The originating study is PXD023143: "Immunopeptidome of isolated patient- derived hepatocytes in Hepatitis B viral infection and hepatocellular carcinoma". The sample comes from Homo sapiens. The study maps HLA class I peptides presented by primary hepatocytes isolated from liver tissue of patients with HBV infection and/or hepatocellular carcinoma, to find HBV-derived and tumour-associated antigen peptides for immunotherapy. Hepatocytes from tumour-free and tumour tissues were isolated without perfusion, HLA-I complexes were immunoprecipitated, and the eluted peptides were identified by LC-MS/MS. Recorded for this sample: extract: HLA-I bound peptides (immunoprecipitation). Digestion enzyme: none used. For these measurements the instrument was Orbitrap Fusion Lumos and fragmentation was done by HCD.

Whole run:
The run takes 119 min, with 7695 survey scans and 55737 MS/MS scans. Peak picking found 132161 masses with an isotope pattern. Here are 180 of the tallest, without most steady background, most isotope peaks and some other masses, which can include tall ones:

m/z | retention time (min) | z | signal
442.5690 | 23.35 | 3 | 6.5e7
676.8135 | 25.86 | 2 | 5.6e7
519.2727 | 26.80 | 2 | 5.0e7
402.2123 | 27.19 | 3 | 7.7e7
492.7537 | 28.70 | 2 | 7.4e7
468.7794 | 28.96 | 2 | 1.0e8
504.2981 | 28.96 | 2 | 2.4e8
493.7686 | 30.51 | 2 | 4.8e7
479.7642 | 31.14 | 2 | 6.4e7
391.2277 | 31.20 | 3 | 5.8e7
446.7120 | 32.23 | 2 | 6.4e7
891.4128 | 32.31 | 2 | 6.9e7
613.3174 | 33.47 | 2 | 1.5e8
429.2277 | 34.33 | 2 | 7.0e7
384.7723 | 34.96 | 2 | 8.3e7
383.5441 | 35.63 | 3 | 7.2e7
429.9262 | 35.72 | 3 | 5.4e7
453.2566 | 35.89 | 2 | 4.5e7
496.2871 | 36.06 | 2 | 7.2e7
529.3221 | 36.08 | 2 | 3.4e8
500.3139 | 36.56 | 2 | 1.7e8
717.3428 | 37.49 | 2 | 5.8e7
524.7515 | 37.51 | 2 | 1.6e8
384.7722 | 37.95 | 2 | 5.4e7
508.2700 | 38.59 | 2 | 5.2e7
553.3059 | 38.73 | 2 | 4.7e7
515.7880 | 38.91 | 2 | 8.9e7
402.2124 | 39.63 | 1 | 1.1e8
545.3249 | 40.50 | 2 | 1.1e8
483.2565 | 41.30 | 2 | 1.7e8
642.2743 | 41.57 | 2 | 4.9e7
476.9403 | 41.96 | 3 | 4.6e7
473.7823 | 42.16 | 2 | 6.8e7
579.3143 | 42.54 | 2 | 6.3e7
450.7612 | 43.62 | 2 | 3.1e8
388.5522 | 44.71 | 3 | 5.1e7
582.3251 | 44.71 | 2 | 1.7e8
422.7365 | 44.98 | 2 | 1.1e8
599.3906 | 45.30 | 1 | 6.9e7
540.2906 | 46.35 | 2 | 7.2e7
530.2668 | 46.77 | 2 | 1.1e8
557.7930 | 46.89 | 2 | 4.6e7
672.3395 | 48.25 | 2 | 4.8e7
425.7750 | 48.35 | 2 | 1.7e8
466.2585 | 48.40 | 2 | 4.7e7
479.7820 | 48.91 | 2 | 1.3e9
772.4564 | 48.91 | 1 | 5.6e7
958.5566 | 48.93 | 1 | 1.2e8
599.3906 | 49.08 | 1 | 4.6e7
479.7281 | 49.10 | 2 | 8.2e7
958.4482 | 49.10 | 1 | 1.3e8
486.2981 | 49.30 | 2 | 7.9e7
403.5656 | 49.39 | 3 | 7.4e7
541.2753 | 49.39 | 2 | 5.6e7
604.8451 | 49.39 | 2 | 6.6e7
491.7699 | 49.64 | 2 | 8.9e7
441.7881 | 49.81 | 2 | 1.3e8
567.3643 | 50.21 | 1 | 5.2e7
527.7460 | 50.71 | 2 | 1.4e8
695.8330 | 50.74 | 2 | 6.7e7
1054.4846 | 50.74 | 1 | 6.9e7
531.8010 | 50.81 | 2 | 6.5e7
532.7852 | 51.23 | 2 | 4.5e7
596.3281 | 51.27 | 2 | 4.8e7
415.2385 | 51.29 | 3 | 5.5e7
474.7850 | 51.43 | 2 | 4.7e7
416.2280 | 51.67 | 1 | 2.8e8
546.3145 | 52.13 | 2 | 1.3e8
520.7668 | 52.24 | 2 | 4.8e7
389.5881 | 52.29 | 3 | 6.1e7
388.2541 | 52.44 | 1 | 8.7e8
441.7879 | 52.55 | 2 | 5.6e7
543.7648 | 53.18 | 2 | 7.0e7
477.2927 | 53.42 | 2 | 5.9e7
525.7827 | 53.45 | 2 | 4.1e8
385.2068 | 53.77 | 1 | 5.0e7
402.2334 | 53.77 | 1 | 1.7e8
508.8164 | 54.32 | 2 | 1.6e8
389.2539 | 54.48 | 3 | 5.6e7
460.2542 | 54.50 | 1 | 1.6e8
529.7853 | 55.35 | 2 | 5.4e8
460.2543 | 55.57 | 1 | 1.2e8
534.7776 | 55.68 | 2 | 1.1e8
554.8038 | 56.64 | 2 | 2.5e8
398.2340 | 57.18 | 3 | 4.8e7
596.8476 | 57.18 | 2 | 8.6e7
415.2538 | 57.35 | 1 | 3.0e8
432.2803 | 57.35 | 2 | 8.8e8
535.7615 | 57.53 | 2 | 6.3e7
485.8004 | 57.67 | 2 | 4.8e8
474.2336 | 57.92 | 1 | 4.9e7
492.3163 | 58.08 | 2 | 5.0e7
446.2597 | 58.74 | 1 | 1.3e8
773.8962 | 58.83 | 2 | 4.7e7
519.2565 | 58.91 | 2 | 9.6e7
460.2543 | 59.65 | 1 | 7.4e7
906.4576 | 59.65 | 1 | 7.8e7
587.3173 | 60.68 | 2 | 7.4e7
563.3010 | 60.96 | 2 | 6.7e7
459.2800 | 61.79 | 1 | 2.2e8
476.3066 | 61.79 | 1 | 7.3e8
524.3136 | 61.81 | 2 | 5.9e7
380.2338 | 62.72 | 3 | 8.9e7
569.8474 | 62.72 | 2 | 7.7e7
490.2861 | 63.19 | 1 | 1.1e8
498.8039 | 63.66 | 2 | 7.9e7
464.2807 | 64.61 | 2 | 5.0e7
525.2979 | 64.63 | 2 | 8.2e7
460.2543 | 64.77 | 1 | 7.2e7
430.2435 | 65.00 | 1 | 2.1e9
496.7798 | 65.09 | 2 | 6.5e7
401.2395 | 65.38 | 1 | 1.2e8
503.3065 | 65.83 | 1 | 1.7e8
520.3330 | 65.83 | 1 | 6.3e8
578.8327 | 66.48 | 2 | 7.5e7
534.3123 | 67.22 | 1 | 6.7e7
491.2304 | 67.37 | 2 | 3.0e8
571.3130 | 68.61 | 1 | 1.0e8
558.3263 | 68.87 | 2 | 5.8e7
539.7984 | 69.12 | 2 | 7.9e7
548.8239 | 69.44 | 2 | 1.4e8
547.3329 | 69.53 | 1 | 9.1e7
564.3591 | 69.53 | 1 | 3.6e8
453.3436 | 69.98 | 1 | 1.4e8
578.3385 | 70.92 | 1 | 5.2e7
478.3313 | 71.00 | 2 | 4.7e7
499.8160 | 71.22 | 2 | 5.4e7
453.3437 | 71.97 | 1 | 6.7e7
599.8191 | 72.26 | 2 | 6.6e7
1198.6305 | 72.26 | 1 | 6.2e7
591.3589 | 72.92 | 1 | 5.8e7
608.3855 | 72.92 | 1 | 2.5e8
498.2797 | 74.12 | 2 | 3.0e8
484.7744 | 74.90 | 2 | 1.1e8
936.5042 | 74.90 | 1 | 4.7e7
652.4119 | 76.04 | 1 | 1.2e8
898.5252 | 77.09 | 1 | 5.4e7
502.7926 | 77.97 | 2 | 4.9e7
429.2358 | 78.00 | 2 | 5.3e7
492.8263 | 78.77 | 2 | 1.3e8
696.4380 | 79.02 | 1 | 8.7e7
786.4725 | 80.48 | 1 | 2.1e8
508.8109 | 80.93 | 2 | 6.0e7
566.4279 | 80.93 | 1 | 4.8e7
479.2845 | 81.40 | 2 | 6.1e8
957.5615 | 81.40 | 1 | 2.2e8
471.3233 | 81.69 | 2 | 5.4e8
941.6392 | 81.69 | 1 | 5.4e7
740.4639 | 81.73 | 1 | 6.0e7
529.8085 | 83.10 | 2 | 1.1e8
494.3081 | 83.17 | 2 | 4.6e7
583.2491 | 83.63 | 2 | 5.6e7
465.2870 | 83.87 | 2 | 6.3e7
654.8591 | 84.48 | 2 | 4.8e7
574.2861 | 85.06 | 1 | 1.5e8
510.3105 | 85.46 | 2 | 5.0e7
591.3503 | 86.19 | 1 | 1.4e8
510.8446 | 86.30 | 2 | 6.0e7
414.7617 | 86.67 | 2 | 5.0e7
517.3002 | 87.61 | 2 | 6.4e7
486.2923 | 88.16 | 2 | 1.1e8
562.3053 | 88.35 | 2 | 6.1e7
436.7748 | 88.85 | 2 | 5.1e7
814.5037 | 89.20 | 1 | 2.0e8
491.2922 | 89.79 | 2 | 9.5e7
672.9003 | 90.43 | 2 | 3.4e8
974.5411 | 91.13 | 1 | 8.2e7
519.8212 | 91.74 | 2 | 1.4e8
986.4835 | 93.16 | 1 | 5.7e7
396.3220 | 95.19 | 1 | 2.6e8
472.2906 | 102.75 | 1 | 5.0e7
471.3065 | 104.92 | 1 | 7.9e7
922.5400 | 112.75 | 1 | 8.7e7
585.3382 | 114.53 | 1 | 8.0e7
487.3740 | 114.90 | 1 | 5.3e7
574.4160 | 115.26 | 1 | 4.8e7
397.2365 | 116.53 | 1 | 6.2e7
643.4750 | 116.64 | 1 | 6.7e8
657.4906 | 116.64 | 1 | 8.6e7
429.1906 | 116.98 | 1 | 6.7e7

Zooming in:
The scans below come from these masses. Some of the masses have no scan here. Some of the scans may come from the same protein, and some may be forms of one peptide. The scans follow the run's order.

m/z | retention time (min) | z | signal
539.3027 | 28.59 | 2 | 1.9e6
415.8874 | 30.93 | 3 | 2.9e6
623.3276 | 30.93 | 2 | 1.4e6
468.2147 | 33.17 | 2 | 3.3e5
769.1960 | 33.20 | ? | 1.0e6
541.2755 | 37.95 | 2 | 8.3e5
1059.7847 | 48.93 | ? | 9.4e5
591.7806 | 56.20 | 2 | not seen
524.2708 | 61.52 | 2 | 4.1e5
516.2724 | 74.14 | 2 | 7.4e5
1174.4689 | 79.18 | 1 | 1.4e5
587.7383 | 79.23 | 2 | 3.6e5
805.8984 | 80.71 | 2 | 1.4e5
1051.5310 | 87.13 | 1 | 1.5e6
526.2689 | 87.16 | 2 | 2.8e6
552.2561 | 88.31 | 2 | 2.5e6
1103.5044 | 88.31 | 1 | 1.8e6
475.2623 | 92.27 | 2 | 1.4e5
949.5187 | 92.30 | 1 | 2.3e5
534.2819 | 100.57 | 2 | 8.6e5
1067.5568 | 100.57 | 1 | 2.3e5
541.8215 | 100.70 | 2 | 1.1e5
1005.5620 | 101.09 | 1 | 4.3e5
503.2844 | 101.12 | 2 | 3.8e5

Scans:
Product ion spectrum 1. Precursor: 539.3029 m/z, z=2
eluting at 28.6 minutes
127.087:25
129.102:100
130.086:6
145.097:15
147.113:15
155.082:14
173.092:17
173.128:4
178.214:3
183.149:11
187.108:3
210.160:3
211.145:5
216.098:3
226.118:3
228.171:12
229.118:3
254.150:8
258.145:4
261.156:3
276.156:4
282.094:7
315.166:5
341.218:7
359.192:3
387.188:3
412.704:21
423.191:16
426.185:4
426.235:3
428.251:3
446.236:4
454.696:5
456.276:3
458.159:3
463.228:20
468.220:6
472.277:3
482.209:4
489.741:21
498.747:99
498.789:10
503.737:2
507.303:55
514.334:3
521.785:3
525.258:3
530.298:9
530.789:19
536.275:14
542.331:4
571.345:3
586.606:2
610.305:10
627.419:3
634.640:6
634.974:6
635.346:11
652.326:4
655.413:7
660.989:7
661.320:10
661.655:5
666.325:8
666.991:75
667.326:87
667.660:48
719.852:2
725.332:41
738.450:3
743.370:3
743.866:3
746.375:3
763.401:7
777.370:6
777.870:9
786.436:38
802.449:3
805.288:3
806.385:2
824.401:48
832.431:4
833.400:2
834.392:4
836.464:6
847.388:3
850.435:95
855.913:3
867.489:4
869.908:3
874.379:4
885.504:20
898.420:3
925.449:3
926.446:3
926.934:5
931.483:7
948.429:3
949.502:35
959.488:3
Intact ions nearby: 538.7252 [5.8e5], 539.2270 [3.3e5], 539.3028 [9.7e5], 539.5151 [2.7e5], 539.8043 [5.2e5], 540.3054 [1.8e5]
Explained peaks: 147.113: y1 +K, 276.156: y2 +E, 423.191: y3 +M(ox), 536.275: y4 +I, 635.346: y5 +V, 763.401: y6 +Q, 850.435: y7 +S, 949.502: y8 +V, 228.171: b2 +KV, 542.331: b5 +SQV, 655.413: b6 +I, 802.449: b7 +M(ox), 931.483: b8 +E, 129.102: y1-H2O, 130.086: y1-NH3, 258.145: y2-H2O, 359.192: y3-CH4SO, 472.277: y4-CH4SO, 571.345: y5-CH4SO, 746.375: y6-NH3, 786.436: y7-CH4SO, 832.431: y7-H2O, 833.400: y7-NH3, 885.504: y8-CH4SO, 210.160: b2-H2O, 211.145: b2-NH3, 426.235: b4-NH3, 738.450: b7-CH4SO, 867.489: b8-CH4SO, 514.334: a5, 627.419: a6, 507.303: p-CH4SO²⁺, 530.298: p-H2O²⁺, 530.789: p-NH3²⁺, 315.166: internal VSQ, 341.218: internal QVI, 428.251: internal SQVI
Candidate sequences:
- KVSQVIM(ox)EK | 99%
From: PC4 and SFRS1-interacting protein (PSIP1, O75475)

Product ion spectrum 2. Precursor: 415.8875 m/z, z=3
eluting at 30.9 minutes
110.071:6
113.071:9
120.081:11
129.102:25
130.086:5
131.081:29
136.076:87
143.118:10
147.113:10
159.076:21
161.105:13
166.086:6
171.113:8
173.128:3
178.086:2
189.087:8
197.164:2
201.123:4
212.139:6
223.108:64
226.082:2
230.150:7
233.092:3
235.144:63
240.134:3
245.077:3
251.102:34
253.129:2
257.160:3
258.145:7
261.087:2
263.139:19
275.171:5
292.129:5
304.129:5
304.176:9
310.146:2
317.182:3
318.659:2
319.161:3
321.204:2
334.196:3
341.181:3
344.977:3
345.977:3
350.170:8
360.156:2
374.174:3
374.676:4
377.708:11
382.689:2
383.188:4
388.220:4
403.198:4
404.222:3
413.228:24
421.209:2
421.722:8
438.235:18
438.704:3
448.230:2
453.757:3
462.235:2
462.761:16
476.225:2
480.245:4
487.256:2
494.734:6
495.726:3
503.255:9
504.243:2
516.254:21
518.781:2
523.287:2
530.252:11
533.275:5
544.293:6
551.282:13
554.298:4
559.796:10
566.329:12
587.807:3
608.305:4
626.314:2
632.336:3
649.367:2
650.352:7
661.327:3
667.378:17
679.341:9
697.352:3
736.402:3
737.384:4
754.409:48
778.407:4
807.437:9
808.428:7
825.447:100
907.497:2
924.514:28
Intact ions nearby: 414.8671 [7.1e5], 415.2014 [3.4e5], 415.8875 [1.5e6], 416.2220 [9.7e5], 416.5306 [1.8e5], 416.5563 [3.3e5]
Explained peaks: 147.113: y1 +K, 275.171: y2 +Q, 438.235: y3 +Y, 566.329: y4 +K, 667.378: y5 +T, 334.196: y5²⁺, 754.409: y6 +S, 377.708: y6²⁺, 825.447: y7 +A, 413.228: y7²⁺, 924.514: y8 +V, 462.761: y8²⁺, 544.293: y9²⁺ +Y, 587.807: y10²⁺ +S, 159.076: b2 +AS, 421.209: b4 +YV, 808.428: b8, 129.102: y1-H2O, 130.086: y1-NH3, 257.160: y2-H2O, 258.145: y2-NH3, 649.367: y5-H2O, 650.352: y5-NH3, 736.402: y6-H2O, 737.384: y6-NH3, 807.437: y7-H2O, 404.222: y7-H2O²⁺, 907.497: y8-NH3, 453.757: y8-H2O²⁺, 304.129: b3-H2O, 403.198: b4-H2O, 131.081: a2, 143.118: internal VA-CO, 171.113: internal VA, 189.087: internal ST, 212.139: internal TK-H2O, 223.108: internal SY-CO, 230.150: internal TK, 233.092: internal SY-H2O, 235.144: internal YV-CO, 251.102: internal SY, 263.139: internal YV, 292.129: internal YQ, 317.182: internal STK, 350.170: internal SYV, 388.220: internal ASTK, 480.245: internal STKY, 136.076: imm Y
Candidate sequences:
- ASYVASTKYQK | 99%
From: Catenin alpha-1 (CTNNA1, P35221) (or a close relative)

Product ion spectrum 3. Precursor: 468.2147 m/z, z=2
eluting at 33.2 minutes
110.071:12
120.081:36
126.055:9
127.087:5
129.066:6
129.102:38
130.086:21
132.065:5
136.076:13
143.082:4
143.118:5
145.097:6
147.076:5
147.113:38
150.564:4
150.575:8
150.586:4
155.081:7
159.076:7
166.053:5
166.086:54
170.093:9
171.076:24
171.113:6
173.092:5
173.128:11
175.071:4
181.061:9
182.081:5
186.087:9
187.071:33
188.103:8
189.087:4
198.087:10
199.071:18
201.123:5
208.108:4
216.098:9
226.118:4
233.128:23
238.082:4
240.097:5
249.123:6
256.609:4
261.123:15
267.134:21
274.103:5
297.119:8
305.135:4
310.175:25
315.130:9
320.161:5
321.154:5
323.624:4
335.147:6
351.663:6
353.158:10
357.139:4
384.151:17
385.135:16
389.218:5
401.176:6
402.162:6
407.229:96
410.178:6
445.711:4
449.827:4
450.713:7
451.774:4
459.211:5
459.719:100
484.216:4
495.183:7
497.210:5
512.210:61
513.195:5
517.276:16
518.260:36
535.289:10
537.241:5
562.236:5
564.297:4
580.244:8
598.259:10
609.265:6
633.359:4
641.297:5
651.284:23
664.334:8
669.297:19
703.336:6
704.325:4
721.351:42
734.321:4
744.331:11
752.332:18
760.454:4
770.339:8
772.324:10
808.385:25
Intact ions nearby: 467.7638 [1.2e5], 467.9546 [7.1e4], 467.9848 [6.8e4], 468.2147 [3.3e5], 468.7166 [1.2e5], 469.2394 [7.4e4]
Explained peaks: 166.086: y1 +F, 267.134: y2 +T, 216.098: b2 +SQ, 353.158: b3 +H, 410.178: b4 +G, 497.210: b5 +S, 598.259: b6 +T, 669.297: b7 +A, 335.147: b7²⁺, 770.339: b8 +T, 249.123: y2-H2O, 320.161: y3-H2O, 351.663: y7-H2O²⁺, 198.087: b2-H2O, 199.071: b2-NH3, 580.244: b6-H2O, 651.284: b7-H2O, 752.332: b8-H2O, 188.103: a2, 641.297: a7, 459.211: p-H2O²⁺, 110.071: imm H, 120.081: imm F
Candidate sequences:
- SQHGSTATF | 99%
From: Alpha-protein kinase 3 (ALPK3, Q96L96)

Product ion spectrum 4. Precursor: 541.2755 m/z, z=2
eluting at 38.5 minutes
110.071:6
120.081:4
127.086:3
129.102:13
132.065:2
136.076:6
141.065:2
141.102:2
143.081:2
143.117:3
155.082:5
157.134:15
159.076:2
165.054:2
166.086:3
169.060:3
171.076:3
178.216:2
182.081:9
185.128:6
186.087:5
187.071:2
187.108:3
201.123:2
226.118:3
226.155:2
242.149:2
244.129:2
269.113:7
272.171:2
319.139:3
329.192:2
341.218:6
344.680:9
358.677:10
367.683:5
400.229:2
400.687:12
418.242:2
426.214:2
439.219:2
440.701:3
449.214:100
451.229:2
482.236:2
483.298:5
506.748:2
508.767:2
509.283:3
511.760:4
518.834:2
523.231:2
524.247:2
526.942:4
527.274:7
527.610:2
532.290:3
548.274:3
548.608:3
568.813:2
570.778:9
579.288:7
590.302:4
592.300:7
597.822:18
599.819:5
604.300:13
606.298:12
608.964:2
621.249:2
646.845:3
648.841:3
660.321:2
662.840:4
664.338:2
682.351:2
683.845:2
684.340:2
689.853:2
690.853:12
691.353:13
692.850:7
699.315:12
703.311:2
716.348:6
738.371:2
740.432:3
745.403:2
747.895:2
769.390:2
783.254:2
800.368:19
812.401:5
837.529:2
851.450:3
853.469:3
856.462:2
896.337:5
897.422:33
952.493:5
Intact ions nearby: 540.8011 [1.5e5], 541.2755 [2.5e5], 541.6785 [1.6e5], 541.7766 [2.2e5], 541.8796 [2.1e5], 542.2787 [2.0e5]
Explained peaks: 182.081: y1 +Y, 319.139: y2 +H, 703.311: y5 +QQQ, 800.368: y6 +P, 400.687: y6²⁺, 897.422: y7 +P, 449.214: y7²⁺, 185.128: b2 +AL, 440.701: y7-NH3²⁺, 745.403: b7-H2O, 157.134: a2, 451.229: internal PPQQ, 482.236: internal PQQQ, 579.288: internal PPQQQ, 716.348: internal PPQQQH, 110.071: imm H, 136.076: imm Y
Candidate sequences:
- ALPPQQQHY | 98%
From: Nardilysin (NRDC, O43847)

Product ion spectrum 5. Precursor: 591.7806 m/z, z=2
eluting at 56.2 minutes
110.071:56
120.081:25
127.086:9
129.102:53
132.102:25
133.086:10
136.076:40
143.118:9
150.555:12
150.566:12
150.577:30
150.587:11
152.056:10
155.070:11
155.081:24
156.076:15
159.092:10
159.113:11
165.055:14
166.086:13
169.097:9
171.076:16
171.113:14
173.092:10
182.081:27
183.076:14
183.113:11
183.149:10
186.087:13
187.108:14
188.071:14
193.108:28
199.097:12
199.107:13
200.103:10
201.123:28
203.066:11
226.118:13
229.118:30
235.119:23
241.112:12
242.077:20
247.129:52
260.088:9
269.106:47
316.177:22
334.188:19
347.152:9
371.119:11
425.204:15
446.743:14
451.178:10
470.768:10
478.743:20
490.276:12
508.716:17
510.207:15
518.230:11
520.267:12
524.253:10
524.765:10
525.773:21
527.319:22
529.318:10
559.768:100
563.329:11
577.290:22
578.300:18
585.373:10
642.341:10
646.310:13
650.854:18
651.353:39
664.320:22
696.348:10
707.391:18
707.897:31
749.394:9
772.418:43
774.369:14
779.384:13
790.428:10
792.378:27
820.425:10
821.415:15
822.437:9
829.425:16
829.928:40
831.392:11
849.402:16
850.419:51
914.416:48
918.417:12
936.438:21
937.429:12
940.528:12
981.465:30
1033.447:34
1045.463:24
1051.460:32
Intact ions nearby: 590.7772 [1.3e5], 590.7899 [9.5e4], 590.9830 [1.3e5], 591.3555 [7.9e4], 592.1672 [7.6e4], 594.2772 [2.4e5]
Explained peaks: 132.102: y1 +L, 247.129: y2 +D, 235.119: b2 +HP, 334.188: b3 +V, 520.267: b4 +W, 577.290: b5 +G, 664.320: b6 +S, 792.378: b7 +Q, 849.402: b8 +G, 425.204: b8²⁺, 936.438: b9 +S, 1051.460: b10 +D, 229.118: y2-H2O, 316.177: b3-H2O, 646.310: b6-H2O, 774.369: b7-H2O, 831.392: b8-H2O, 918.417: b9-H2O, 1033.447: b10-H2O, 242.077: internal GSD-H2O, 260.088: internal GSD, 110.071: imm H, 159.092: imm W
Candidate sequences:
- HPVWGSQGSDL | 99%
From: Beta-1,3-galactosyltransferase 4 (B3GALT4, O96024)

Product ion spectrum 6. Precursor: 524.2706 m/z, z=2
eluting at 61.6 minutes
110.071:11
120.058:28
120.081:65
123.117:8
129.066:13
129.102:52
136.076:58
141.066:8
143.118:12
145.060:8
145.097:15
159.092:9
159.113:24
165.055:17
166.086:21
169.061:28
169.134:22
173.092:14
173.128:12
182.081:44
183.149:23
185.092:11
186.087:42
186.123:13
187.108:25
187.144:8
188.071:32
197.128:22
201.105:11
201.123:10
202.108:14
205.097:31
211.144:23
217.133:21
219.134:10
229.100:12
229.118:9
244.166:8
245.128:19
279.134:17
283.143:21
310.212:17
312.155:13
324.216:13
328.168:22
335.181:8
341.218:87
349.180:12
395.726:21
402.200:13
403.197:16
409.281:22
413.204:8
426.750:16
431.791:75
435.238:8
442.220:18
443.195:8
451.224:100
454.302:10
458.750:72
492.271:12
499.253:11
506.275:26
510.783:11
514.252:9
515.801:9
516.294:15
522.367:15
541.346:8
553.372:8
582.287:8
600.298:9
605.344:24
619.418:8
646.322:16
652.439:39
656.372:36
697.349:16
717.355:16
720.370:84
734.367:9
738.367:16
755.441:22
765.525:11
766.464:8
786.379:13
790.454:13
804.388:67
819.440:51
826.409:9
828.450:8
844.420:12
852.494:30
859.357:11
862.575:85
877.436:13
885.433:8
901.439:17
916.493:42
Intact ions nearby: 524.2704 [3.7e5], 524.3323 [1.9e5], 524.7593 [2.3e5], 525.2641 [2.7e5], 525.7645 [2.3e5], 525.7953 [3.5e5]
Explained peaks: 435.238: y3 +M(ox)RL, 506.275: y4 +A, 605.344: y5 +V, 720.370: y6 +D, 819.440: y7 +V, 916.493: y8 +P, 458.750: y8²⁺, 229.100: b2 +MP, 328.168: b3 +V, 443.195: b4 +D, 245.128: y4-NH3²⁺, 541.346: y5-CH4SO, 656.372: y6-CH4SO, 755.441: y7-CH4SO, 852.494: y8-CH4SO, 426.750: y8-CH4SO²⁺, 201.105: a2, 492.271: p-CH4SO²⁺
Candidate sequences:
- MPVDVAM(ox)RL | 99%
From: Protein phosphatase 1 regulatory subunit 3C (PPP1R3C, Q9UQK1)
Likely interfering peptide: FPSAKDPTW (2+, m/z 524.76): 205.097: y1, 403.197: b4, 646.322: b6, 717.355: y6, 804.388: y7, 844.420: b8, 901.439: y8

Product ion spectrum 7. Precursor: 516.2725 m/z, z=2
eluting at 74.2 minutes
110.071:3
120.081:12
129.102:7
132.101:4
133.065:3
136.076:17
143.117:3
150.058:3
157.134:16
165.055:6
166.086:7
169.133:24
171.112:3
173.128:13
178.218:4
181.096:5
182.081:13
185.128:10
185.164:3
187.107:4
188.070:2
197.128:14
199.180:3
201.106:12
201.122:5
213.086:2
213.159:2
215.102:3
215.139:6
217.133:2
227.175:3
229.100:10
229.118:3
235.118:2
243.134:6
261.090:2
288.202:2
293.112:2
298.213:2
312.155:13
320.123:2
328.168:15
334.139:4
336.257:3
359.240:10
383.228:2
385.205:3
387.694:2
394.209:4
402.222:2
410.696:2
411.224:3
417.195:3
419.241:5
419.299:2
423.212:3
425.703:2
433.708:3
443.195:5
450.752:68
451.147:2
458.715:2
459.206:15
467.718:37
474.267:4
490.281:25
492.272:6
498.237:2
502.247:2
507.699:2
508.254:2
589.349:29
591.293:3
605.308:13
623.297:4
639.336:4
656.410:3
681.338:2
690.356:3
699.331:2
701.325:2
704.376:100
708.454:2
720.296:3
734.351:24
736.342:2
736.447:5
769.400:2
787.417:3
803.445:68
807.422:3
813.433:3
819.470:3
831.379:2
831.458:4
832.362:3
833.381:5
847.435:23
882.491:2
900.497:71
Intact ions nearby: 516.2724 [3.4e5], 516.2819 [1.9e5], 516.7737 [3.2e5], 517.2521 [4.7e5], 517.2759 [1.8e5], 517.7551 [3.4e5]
Relative to scan 6, the neutral mass is about 16.00 Da lighter. Recurring here: scan 6's b2, b3 and b4. Shifted by that mass: scan 6's y3 to 419.241, y4 to 490.281, y5 to 589.349, y6 to 704.376, y7 to 803.445.
Explained peaks: 132.101: y1 +L, 288.202: y2 +R, 419.241: y3 +M, 490.281: y4 +A, 589.349: y5 +V, 704.376: y6 +D, 803.445: y7 +V, 402.222: y7²⁺, 900.497: y8 +P, 450.752: y8²⁺, 229.100: b2 +MP, 328.168: b3 +V, 443.195: b4 +D, 882.491: y8-H2O, 201.106: a2, 143.117: internal VA-CO, 169.133: internal PV-CO, 171.112: internal VA, 187.107: internal VD-CO, 197.128: internal PV, 215.102: internal VD, 312.155: internal PVD, 385.205: internal VDVA, 411.224: internal PVDV
Candidate sequences:
- MPVDVAMRL | 99%
From: Protein phosphatase 1 regulatory subunit 3C (PPP1R3C, Q9UQK1)
Likely interfering peptide: ALLEMDARL (2+, m/z 516.28): 185.128: b2, 298.213: b3, 359.240: y3, 474.267: y4, 605.308: y5, 734.351: y6, 847.435: y7

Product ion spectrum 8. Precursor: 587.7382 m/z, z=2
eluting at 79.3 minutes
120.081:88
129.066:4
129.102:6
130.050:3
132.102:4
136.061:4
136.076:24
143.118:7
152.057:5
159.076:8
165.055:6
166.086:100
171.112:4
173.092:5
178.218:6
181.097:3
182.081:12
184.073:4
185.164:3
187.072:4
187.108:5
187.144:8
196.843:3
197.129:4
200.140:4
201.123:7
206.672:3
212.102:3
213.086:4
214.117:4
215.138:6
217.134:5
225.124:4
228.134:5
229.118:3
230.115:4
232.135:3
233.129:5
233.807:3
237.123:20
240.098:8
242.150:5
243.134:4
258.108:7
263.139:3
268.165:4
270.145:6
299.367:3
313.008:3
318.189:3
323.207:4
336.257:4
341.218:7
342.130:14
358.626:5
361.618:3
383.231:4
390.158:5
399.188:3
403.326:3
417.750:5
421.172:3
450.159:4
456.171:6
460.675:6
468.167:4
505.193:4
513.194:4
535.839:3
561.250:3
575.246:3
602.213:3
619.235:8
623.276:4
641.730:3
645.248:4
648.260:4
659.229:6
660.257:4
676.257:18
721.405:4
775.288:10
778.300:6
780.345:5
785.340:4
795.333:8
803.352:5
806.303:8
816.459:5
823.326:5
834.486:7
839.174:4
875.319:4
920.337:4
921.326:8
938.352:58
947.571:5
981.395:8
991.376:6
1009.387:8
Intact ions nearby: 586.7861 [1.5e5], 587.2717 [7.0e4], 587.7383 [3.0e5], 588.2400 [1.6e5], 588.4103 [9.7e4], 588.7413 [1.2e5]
Explained peaks: 166.086: y1 +F, 237.123: y2 +A, 505.193: b4, 619.235: b5 +N, 676.257: b6 +G, 823.326: b7 +F, 938.352: b8 +D, 1009.387: b9 +A, 602.213: b5-NH3, 659.229: b6-NH3, 806.303: b7-NH3, 920.337: b8-H2O, 921.326: b8-NH3, 991.376: b9-H2O, 233.129: a2, 648.260: a6, 795.333: a7, 981.395: a9, 159.076: internal DA-CO, 187.072: internal DA, 213.086: internal PD, 342.130: internal PDE, 456.171: internal PDEN, 513.194: internal PDENG, 120.081: imm F, 136.076: imm Y
Candidate sequences:
- YPDENGFDAF | 98%
From: Nardilysin (NRDC, O43847)

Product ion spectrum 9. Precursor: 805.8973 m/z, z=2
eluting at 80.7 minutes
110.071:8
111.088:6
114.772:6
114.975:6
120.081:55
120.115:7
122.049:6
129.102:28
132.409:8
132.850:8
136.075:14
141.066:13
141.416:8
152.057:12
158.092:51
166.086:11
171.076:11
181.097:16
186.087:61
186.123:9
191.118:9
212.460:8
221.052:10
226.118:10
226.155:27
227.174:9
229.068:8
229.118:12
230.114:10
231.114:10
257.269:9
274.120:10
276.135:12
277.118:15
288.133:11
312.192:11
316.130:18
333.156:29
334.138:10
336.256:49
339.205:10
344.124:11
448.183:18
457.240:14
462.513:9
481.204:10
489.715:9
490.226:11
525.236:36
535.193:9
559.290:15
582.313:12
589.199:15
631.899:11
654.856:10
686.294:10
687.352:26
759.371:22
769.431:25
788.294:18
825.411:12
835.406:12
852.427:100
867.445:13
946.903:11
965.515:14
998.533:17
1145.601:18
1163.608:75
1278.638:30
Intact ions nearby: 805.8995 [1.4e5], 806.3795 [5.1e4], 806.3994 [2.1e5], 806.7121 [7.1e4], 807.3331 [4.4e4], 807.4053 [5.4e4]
Explained peaks: 166.086: y1 +F, 852.427: y7, 965.515: y8 +L, 1163.608: y10 +PT, 582.313: y10²⁺, 1278.638: y11 +D, 186.087: b2 +NA, 333.156: b3 +F, 448.183: b4 +D, 759.371: b7 +PTL, 276.135: y2-H2O, 277.118: y2-NH3, 835.406: y7-NH3, 1145.601: y10-H2O, 316.130: b3-NH3, 158.092: a2, 226.155: internal PK, 230.114: internal TQ, 312.192: internal PTL, 334.138: internal AFD, 559.290: internal PKTMT, 687.352: internal PKTMTQ, 120.081: imm F
Candidate sequences:
- NAFDPTLPKTMTQF | 90%
From: Oxaloacetate tautomerase FAHD2B, mitochondrial (FAHD2B, Q6P2I3) (or a close relative)

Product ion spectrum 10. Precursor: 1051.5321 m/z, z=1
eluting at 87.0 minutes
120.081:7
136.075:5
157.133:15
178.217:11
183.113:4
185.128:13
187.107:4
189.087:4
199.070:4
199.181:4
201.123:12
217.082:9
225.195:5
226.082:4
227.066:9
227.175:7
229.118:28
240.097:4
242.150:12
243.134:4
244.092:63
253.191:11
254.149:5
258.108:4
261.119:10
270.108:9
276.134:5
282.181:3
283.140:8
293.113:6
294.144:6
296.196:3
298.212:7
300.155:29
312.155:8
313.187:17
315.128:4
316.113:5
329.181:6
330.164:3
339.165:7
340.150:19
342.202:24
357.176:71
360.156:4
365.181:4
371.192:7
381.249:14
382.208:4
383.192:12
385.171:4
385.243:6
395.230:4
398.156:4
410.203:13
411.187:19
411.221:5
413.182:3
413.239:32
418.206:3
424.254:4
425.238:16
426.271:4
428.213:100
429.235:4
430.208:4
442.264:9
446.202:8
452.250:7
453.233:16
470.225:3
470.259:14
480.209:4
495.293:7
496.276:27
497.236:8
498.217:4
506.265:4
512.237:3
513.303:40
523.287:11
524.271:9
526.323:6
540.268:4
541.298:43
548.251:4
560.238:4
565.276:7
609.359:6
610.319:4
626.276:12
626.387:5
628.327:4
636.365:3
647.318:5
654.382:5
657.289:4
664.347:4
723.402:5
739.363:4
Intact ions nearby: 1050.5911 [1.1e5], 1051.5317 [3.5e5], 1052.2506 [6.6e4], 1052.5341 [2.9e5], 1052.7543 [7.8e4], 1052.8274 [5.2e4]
Explained peaks: 398.156: y3 +SEY, 185.128: b2 +AL, 313.187: b3 +Q, 428.213: b4 +D, 541.298: b5 +L, 654.382: b6 +L, 293.113: y2-H2O, 410.203: b4-H2O, 411.187: b4-NH3, 523.287: b5-H2O, 524.271: b5-NH3, 636.365: b6-H2O, 723.402: b7-H2O, 157.133: a2, 513.303: a5, 626.387: a6, 312.155: internal LSE-H2O, 330.164: internal LSE, 342.202: internal DLL, 357.176: internal LQD, 429.235: internal DLLS, 470.259: internal LQDL, 136.075: imm Y
Candidate sequences:
- ALQDLLSEY | 99%
From: Catenin alpha-1 (CTNNA1, P35221) (or a close relative)

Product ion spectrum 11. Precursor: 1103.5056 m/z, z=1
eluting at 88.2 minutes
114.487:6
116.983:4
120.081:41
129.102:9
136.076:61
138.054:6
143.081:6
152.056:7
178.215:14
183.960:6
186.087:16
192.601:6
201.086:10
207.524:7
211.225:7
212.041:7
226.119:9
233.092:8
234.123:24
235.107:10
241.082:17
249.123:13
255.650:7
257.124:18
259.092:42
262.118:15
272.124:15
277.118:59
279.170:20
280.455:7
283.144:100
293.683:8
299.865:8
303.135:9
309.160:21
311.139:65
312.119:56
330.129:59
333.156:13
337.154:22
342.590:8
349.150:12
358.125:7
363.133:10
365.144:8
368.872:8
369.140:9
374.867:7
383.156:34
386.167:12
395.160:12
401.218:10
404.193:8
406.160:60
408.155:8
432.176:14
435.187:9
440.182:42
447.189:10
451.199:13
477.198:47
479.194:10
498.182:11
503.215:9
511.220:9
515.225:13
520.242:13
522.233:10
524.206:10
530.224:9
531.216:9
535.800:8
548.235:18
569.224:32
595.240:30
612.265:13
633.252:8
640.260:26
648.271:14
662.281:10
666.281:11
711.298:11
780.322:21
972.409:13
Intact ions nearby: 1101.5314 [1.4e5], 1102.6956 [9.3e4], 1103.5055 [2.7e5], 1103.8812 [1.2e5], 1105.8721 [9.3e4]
Explained peaks: 279.170: y2 +FL, 311.139: b2 +YF, 440.182: b3 +E, 569.224: b4 +E, 640.260: b5 +A, 711.298: b6 +A, 972.409: b8 +NF, 283.144: a2, 612.265: a5, 257.124: internal AAN, 272.124: internal EAA, 312.119: internal EEA-H2O, 330.129: internal EEA, 333.156: internal ANF, 386.167: internal EAAN, 404.193: internal AANF, 406.160: internal FEE, 477.198: internal FEEA, 120.081: imm F, 136.076: imm Y
Candidate sequences:
- YFEEAANFL | 99%
From: Bile acid-CoA:amino acid N-acyltransferase (BAAT, Q14032)

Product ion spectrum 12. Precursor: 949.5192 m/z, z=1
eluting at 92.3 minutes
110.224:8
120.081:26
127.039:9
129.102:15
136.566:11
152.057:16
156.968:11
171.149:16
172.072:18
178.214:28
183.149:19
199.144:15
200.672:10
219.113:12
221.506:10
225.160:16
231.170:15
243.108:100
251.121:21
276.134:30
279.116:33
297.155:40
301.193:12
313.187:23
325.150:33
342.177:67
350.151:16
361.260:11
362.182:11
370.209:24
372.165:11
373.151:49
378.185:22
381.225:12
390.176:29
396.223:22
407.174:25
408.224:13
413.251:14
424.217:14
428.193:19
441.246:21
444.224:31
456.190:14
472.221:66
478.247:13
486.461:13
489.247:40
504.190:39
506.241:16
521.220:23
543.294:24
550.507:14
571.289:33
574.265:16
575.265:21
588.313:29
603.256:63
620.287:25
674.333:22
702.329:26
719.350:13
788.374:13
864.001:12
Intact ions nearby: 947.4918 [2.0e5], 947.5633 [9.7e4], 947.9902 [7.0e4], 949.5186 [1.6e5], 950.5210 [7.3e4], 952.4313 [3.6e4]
Explained peaks: 231.170: y2 +VL, 199.144: b2 +VV, 313.187: b3 +N, 370.209: b4 +G, 441.246: b5 +A, 588.313: b6 +F, 719.350: b7 +M, 424.217: b5-NH3, 571.289: b6-NH3, 702.329: b7-NH3, 171.149: a2, 413.251: a5, 120.081: imm F
Candidate sequences:
- VVNGAFMVL | 99%
From: DDB1- and CUL4-associated factor 5 (DCAF5, Q96JK2)

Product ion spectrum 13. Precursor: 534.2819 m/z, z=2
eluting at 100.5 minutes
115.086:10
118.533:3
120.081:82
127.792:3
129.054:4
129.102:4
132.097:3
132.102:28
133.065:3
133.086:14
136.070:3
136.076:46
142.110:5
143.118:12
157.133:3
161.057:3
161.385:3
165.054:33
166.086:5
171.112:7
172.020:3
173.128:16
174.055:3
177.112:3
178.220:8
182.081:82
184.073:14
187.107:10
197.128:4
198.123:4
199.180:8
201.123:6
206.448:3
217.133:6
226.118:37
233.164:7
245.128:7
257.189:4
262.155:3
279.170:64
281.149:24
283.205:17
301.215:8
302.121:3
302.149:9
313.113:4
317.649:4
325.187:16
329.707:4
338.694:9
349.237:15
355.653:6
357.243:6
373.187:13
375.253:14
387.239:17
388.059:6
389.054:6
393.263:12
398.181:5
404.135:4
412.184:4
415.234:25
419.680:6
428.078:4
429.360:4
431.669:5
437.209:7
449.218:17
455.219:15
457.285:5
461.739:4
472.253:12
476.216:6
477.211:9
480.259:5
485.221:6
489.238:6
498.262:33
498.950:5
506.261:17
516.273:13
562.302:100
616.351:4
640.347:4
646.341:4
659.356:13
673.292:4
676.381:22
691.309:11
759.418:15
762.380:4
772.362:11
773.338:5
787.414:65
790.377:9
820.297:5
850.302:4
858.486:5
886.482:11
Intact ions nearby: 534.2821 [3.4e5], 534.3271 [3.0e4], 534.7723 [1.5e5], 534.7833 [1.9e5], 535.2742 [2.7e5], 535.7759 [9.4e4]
Explained peaks: 182.081: y1 +Y, 281.149: y2 +V, 506.261: y4 +PQ, 245.128: b2 +FP, 449.218: b4 +FG, 562.302: b5 +I, 659.356: b6 +P, 787.414: b7 +Q, 886.482: b8 +V, 489.238: y4-NH3, 217.133: a2, 759.418: a7, 858.486: a8, 302.149: internal PFG, 325.187: internal PQV, 415.234: internal PFGI, 640.347: internal PFGIPQ, 120.081: imm F, 136.076: imm Y
Candidate sequences:
- FPFGIPQVY | 99%
From: Bile acid-CoA:amino acid N-acyltransferase (BAAT, Q14032)

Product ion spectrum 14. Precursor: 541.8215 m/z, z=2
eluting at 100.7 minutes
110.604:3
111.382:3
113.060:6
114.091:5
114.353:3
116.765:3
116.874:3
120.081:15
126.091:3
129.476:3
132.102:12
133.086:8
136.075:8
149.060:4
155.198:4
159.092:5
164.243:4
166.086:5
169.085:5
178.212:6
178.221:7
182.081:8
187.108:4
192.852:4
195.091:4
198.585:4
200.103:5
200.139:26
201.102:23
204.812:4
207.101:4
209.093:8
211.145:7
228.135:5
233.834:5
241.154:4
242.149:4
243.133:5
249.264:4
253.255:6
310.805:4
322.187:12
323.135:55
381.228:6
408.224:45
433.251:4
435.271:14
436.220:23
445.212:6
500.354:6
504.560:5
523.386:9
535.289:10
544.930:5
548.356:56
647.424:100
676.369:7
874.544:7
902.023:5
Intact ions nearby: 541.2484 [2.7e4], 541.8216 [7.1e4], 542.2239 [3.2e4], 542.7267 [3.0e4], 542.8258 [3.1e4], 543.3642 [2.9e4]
Explained peaks: 166.086: y1 +F, 322.187: y2 +R, 435.271: y3 +I, 548.356: y4 +I, 647.424: y5 +V, 874.544: y7 +NI, 209.093: b2 +(pyro)-QP, 323.135: b3 +N, 436.220: b4 +I, 535.289: b5 +V, 408.224: a4, 200.139: internal NI-CO, 228.135: internal NI, 120.081: imm F
Candidate sequences:
- (pyro)-QPNIVIIRF | 99%
From: Centromere/kinetochore protein zw10 homolog (ZW10, O43264)

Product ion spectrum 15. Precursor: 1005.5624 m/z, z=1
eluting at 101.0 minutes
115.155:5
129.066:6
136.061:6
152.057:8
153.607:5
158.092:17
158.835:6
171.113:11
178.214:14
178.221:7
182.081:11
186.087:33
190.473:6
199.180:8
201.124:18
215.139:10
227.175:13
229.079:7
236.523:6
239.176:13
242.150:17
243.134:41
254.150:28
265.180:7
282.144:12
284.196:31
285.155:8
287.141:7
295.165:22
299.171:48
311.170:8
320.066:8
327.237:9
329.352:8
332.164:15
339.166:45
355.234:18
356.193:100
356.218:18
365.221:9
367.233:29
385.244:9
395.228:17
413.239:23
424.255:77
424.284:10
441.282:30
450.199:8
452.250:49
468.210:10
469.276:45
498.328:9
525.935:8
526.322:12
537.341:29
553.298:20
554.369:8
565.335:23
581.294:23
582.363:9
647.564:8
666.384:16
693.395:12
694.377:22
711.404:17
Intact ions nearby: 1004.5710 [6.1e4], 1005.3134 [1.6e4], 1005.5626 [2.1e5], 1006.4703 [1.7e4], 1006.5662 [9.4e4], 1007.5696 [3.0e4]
Explained peaks: 182.081: y1 +Y, 295.165: y2 +L, 186.087: b2 +NA, 299.171: b3 +L, 356.193: b4 +G, 469.276: b5 +L, 582.363: b6 +L, 711.404: b7 +E, 339.166: b4-NH3, 452.250: b5-NH3, 565.335: b6-NH3, 693.395: b7-H2O, 694.377: b7-NH3, 158.092: a2, 441.282: a5, 554.369: a6, 242.150: internal ALG, 284.196: internal LGL, 355.234: internal ALGL, 356.218: internal LLE, 413.239: internal GLLE
Candidate sequences:
- NALGLLELY | 99%
From: Bile acid-CoA:amino acid N-acyltransferase (BAAT, Q14032)

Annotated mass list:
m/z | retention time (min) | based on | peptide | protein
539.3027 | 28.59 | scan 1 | KVSQVIM(ox)EK | PSIP1
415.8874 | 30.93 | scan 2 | ASYVASTKYQK | CTNNA1 (or a close relative)
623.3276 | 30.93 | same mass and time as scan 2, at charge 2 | ASYVASTKYQK | CTNNA1 (or a close relative)
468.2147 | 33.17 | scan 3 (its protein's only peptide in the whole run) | SQHGSTATF | ALPK3 (rests on one peptide)
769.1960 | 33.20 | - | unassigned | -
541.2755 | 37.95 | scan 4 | ALPPQQQHY | NRDC
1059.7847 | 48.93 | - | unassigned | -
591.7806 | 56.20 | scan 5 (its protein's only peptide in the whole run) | HPVWGSQGSDL | B3GALT4 (rests on one peptide)
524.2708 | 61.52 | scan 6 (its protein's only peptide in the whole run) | MPVDVAM(ox)RL | PPP1R3C (rests on one peptide)
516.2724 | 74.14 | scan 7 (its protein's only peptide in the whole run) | MPVDVAMRL | PPP1R3C (rests on one peptide)
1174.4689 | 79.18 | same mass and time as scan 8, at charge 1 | YPDENGFDAF | NRDC
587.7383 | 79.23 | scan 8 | YPDENGFDAF | NRDC
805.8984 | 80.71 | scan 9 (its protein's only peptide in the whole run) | NAFDPTLPKTMTQF | FAHD2B (or a close relative) (rests on one peptide)
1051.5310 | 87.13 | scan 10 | ALQDLLSEY | CTNNA1 (or a close relative)
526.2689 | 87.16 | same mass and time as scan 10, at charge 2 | ALQDLLSEY | CTNNA1 (or a close relative)
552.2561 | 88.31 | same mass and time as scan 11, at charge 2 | YFEEAANFL | BAAT
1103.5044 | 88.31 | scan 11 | YFEEAANFL | BAAT
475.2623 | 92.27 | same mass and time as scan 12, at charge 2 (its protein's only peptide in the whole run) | VVNGAFMVL | DCAF5 (rests on one peptide)
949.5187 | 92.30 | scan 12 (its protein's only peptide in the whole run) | VVNGAFMVL | DCAF5 (rests on one peptide)
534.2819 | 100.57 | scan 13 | FPFGIPQVY | BAAT
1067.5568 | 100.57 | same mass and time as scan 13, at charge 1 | FPFGIPQVY | BAAT
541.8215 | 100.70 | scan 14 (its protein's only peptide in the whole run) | (pyro)-QPNIVIIRF | ZW10 (rests on one peptide)
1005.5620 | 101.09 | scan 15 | NALGLLELY | BAAT
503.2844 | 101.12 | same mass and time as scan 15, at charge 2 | NALGLLELY | BAAT

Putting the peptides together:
- Scans 2 and 10: 2 peptides of Catenin alpha-1 (CTNNA1, P35221). These scans cover residues 343-351 and 835-845 of its 906 residues. Each could also come from a close relative.
- Scans 4 and 8: 2 peptides of Nardilysin (NRDC, O43847). These scans cover residues 246-255 and 445-453 of its 1151 residues.
- Scans 11, 13 and 15: 3 peptides of Bile acid-CoA:amino acid N-acyltransferase (BAAT, Q14032). These scans cover residues 210-218, 262-270 and 288-296 of its 418 residues.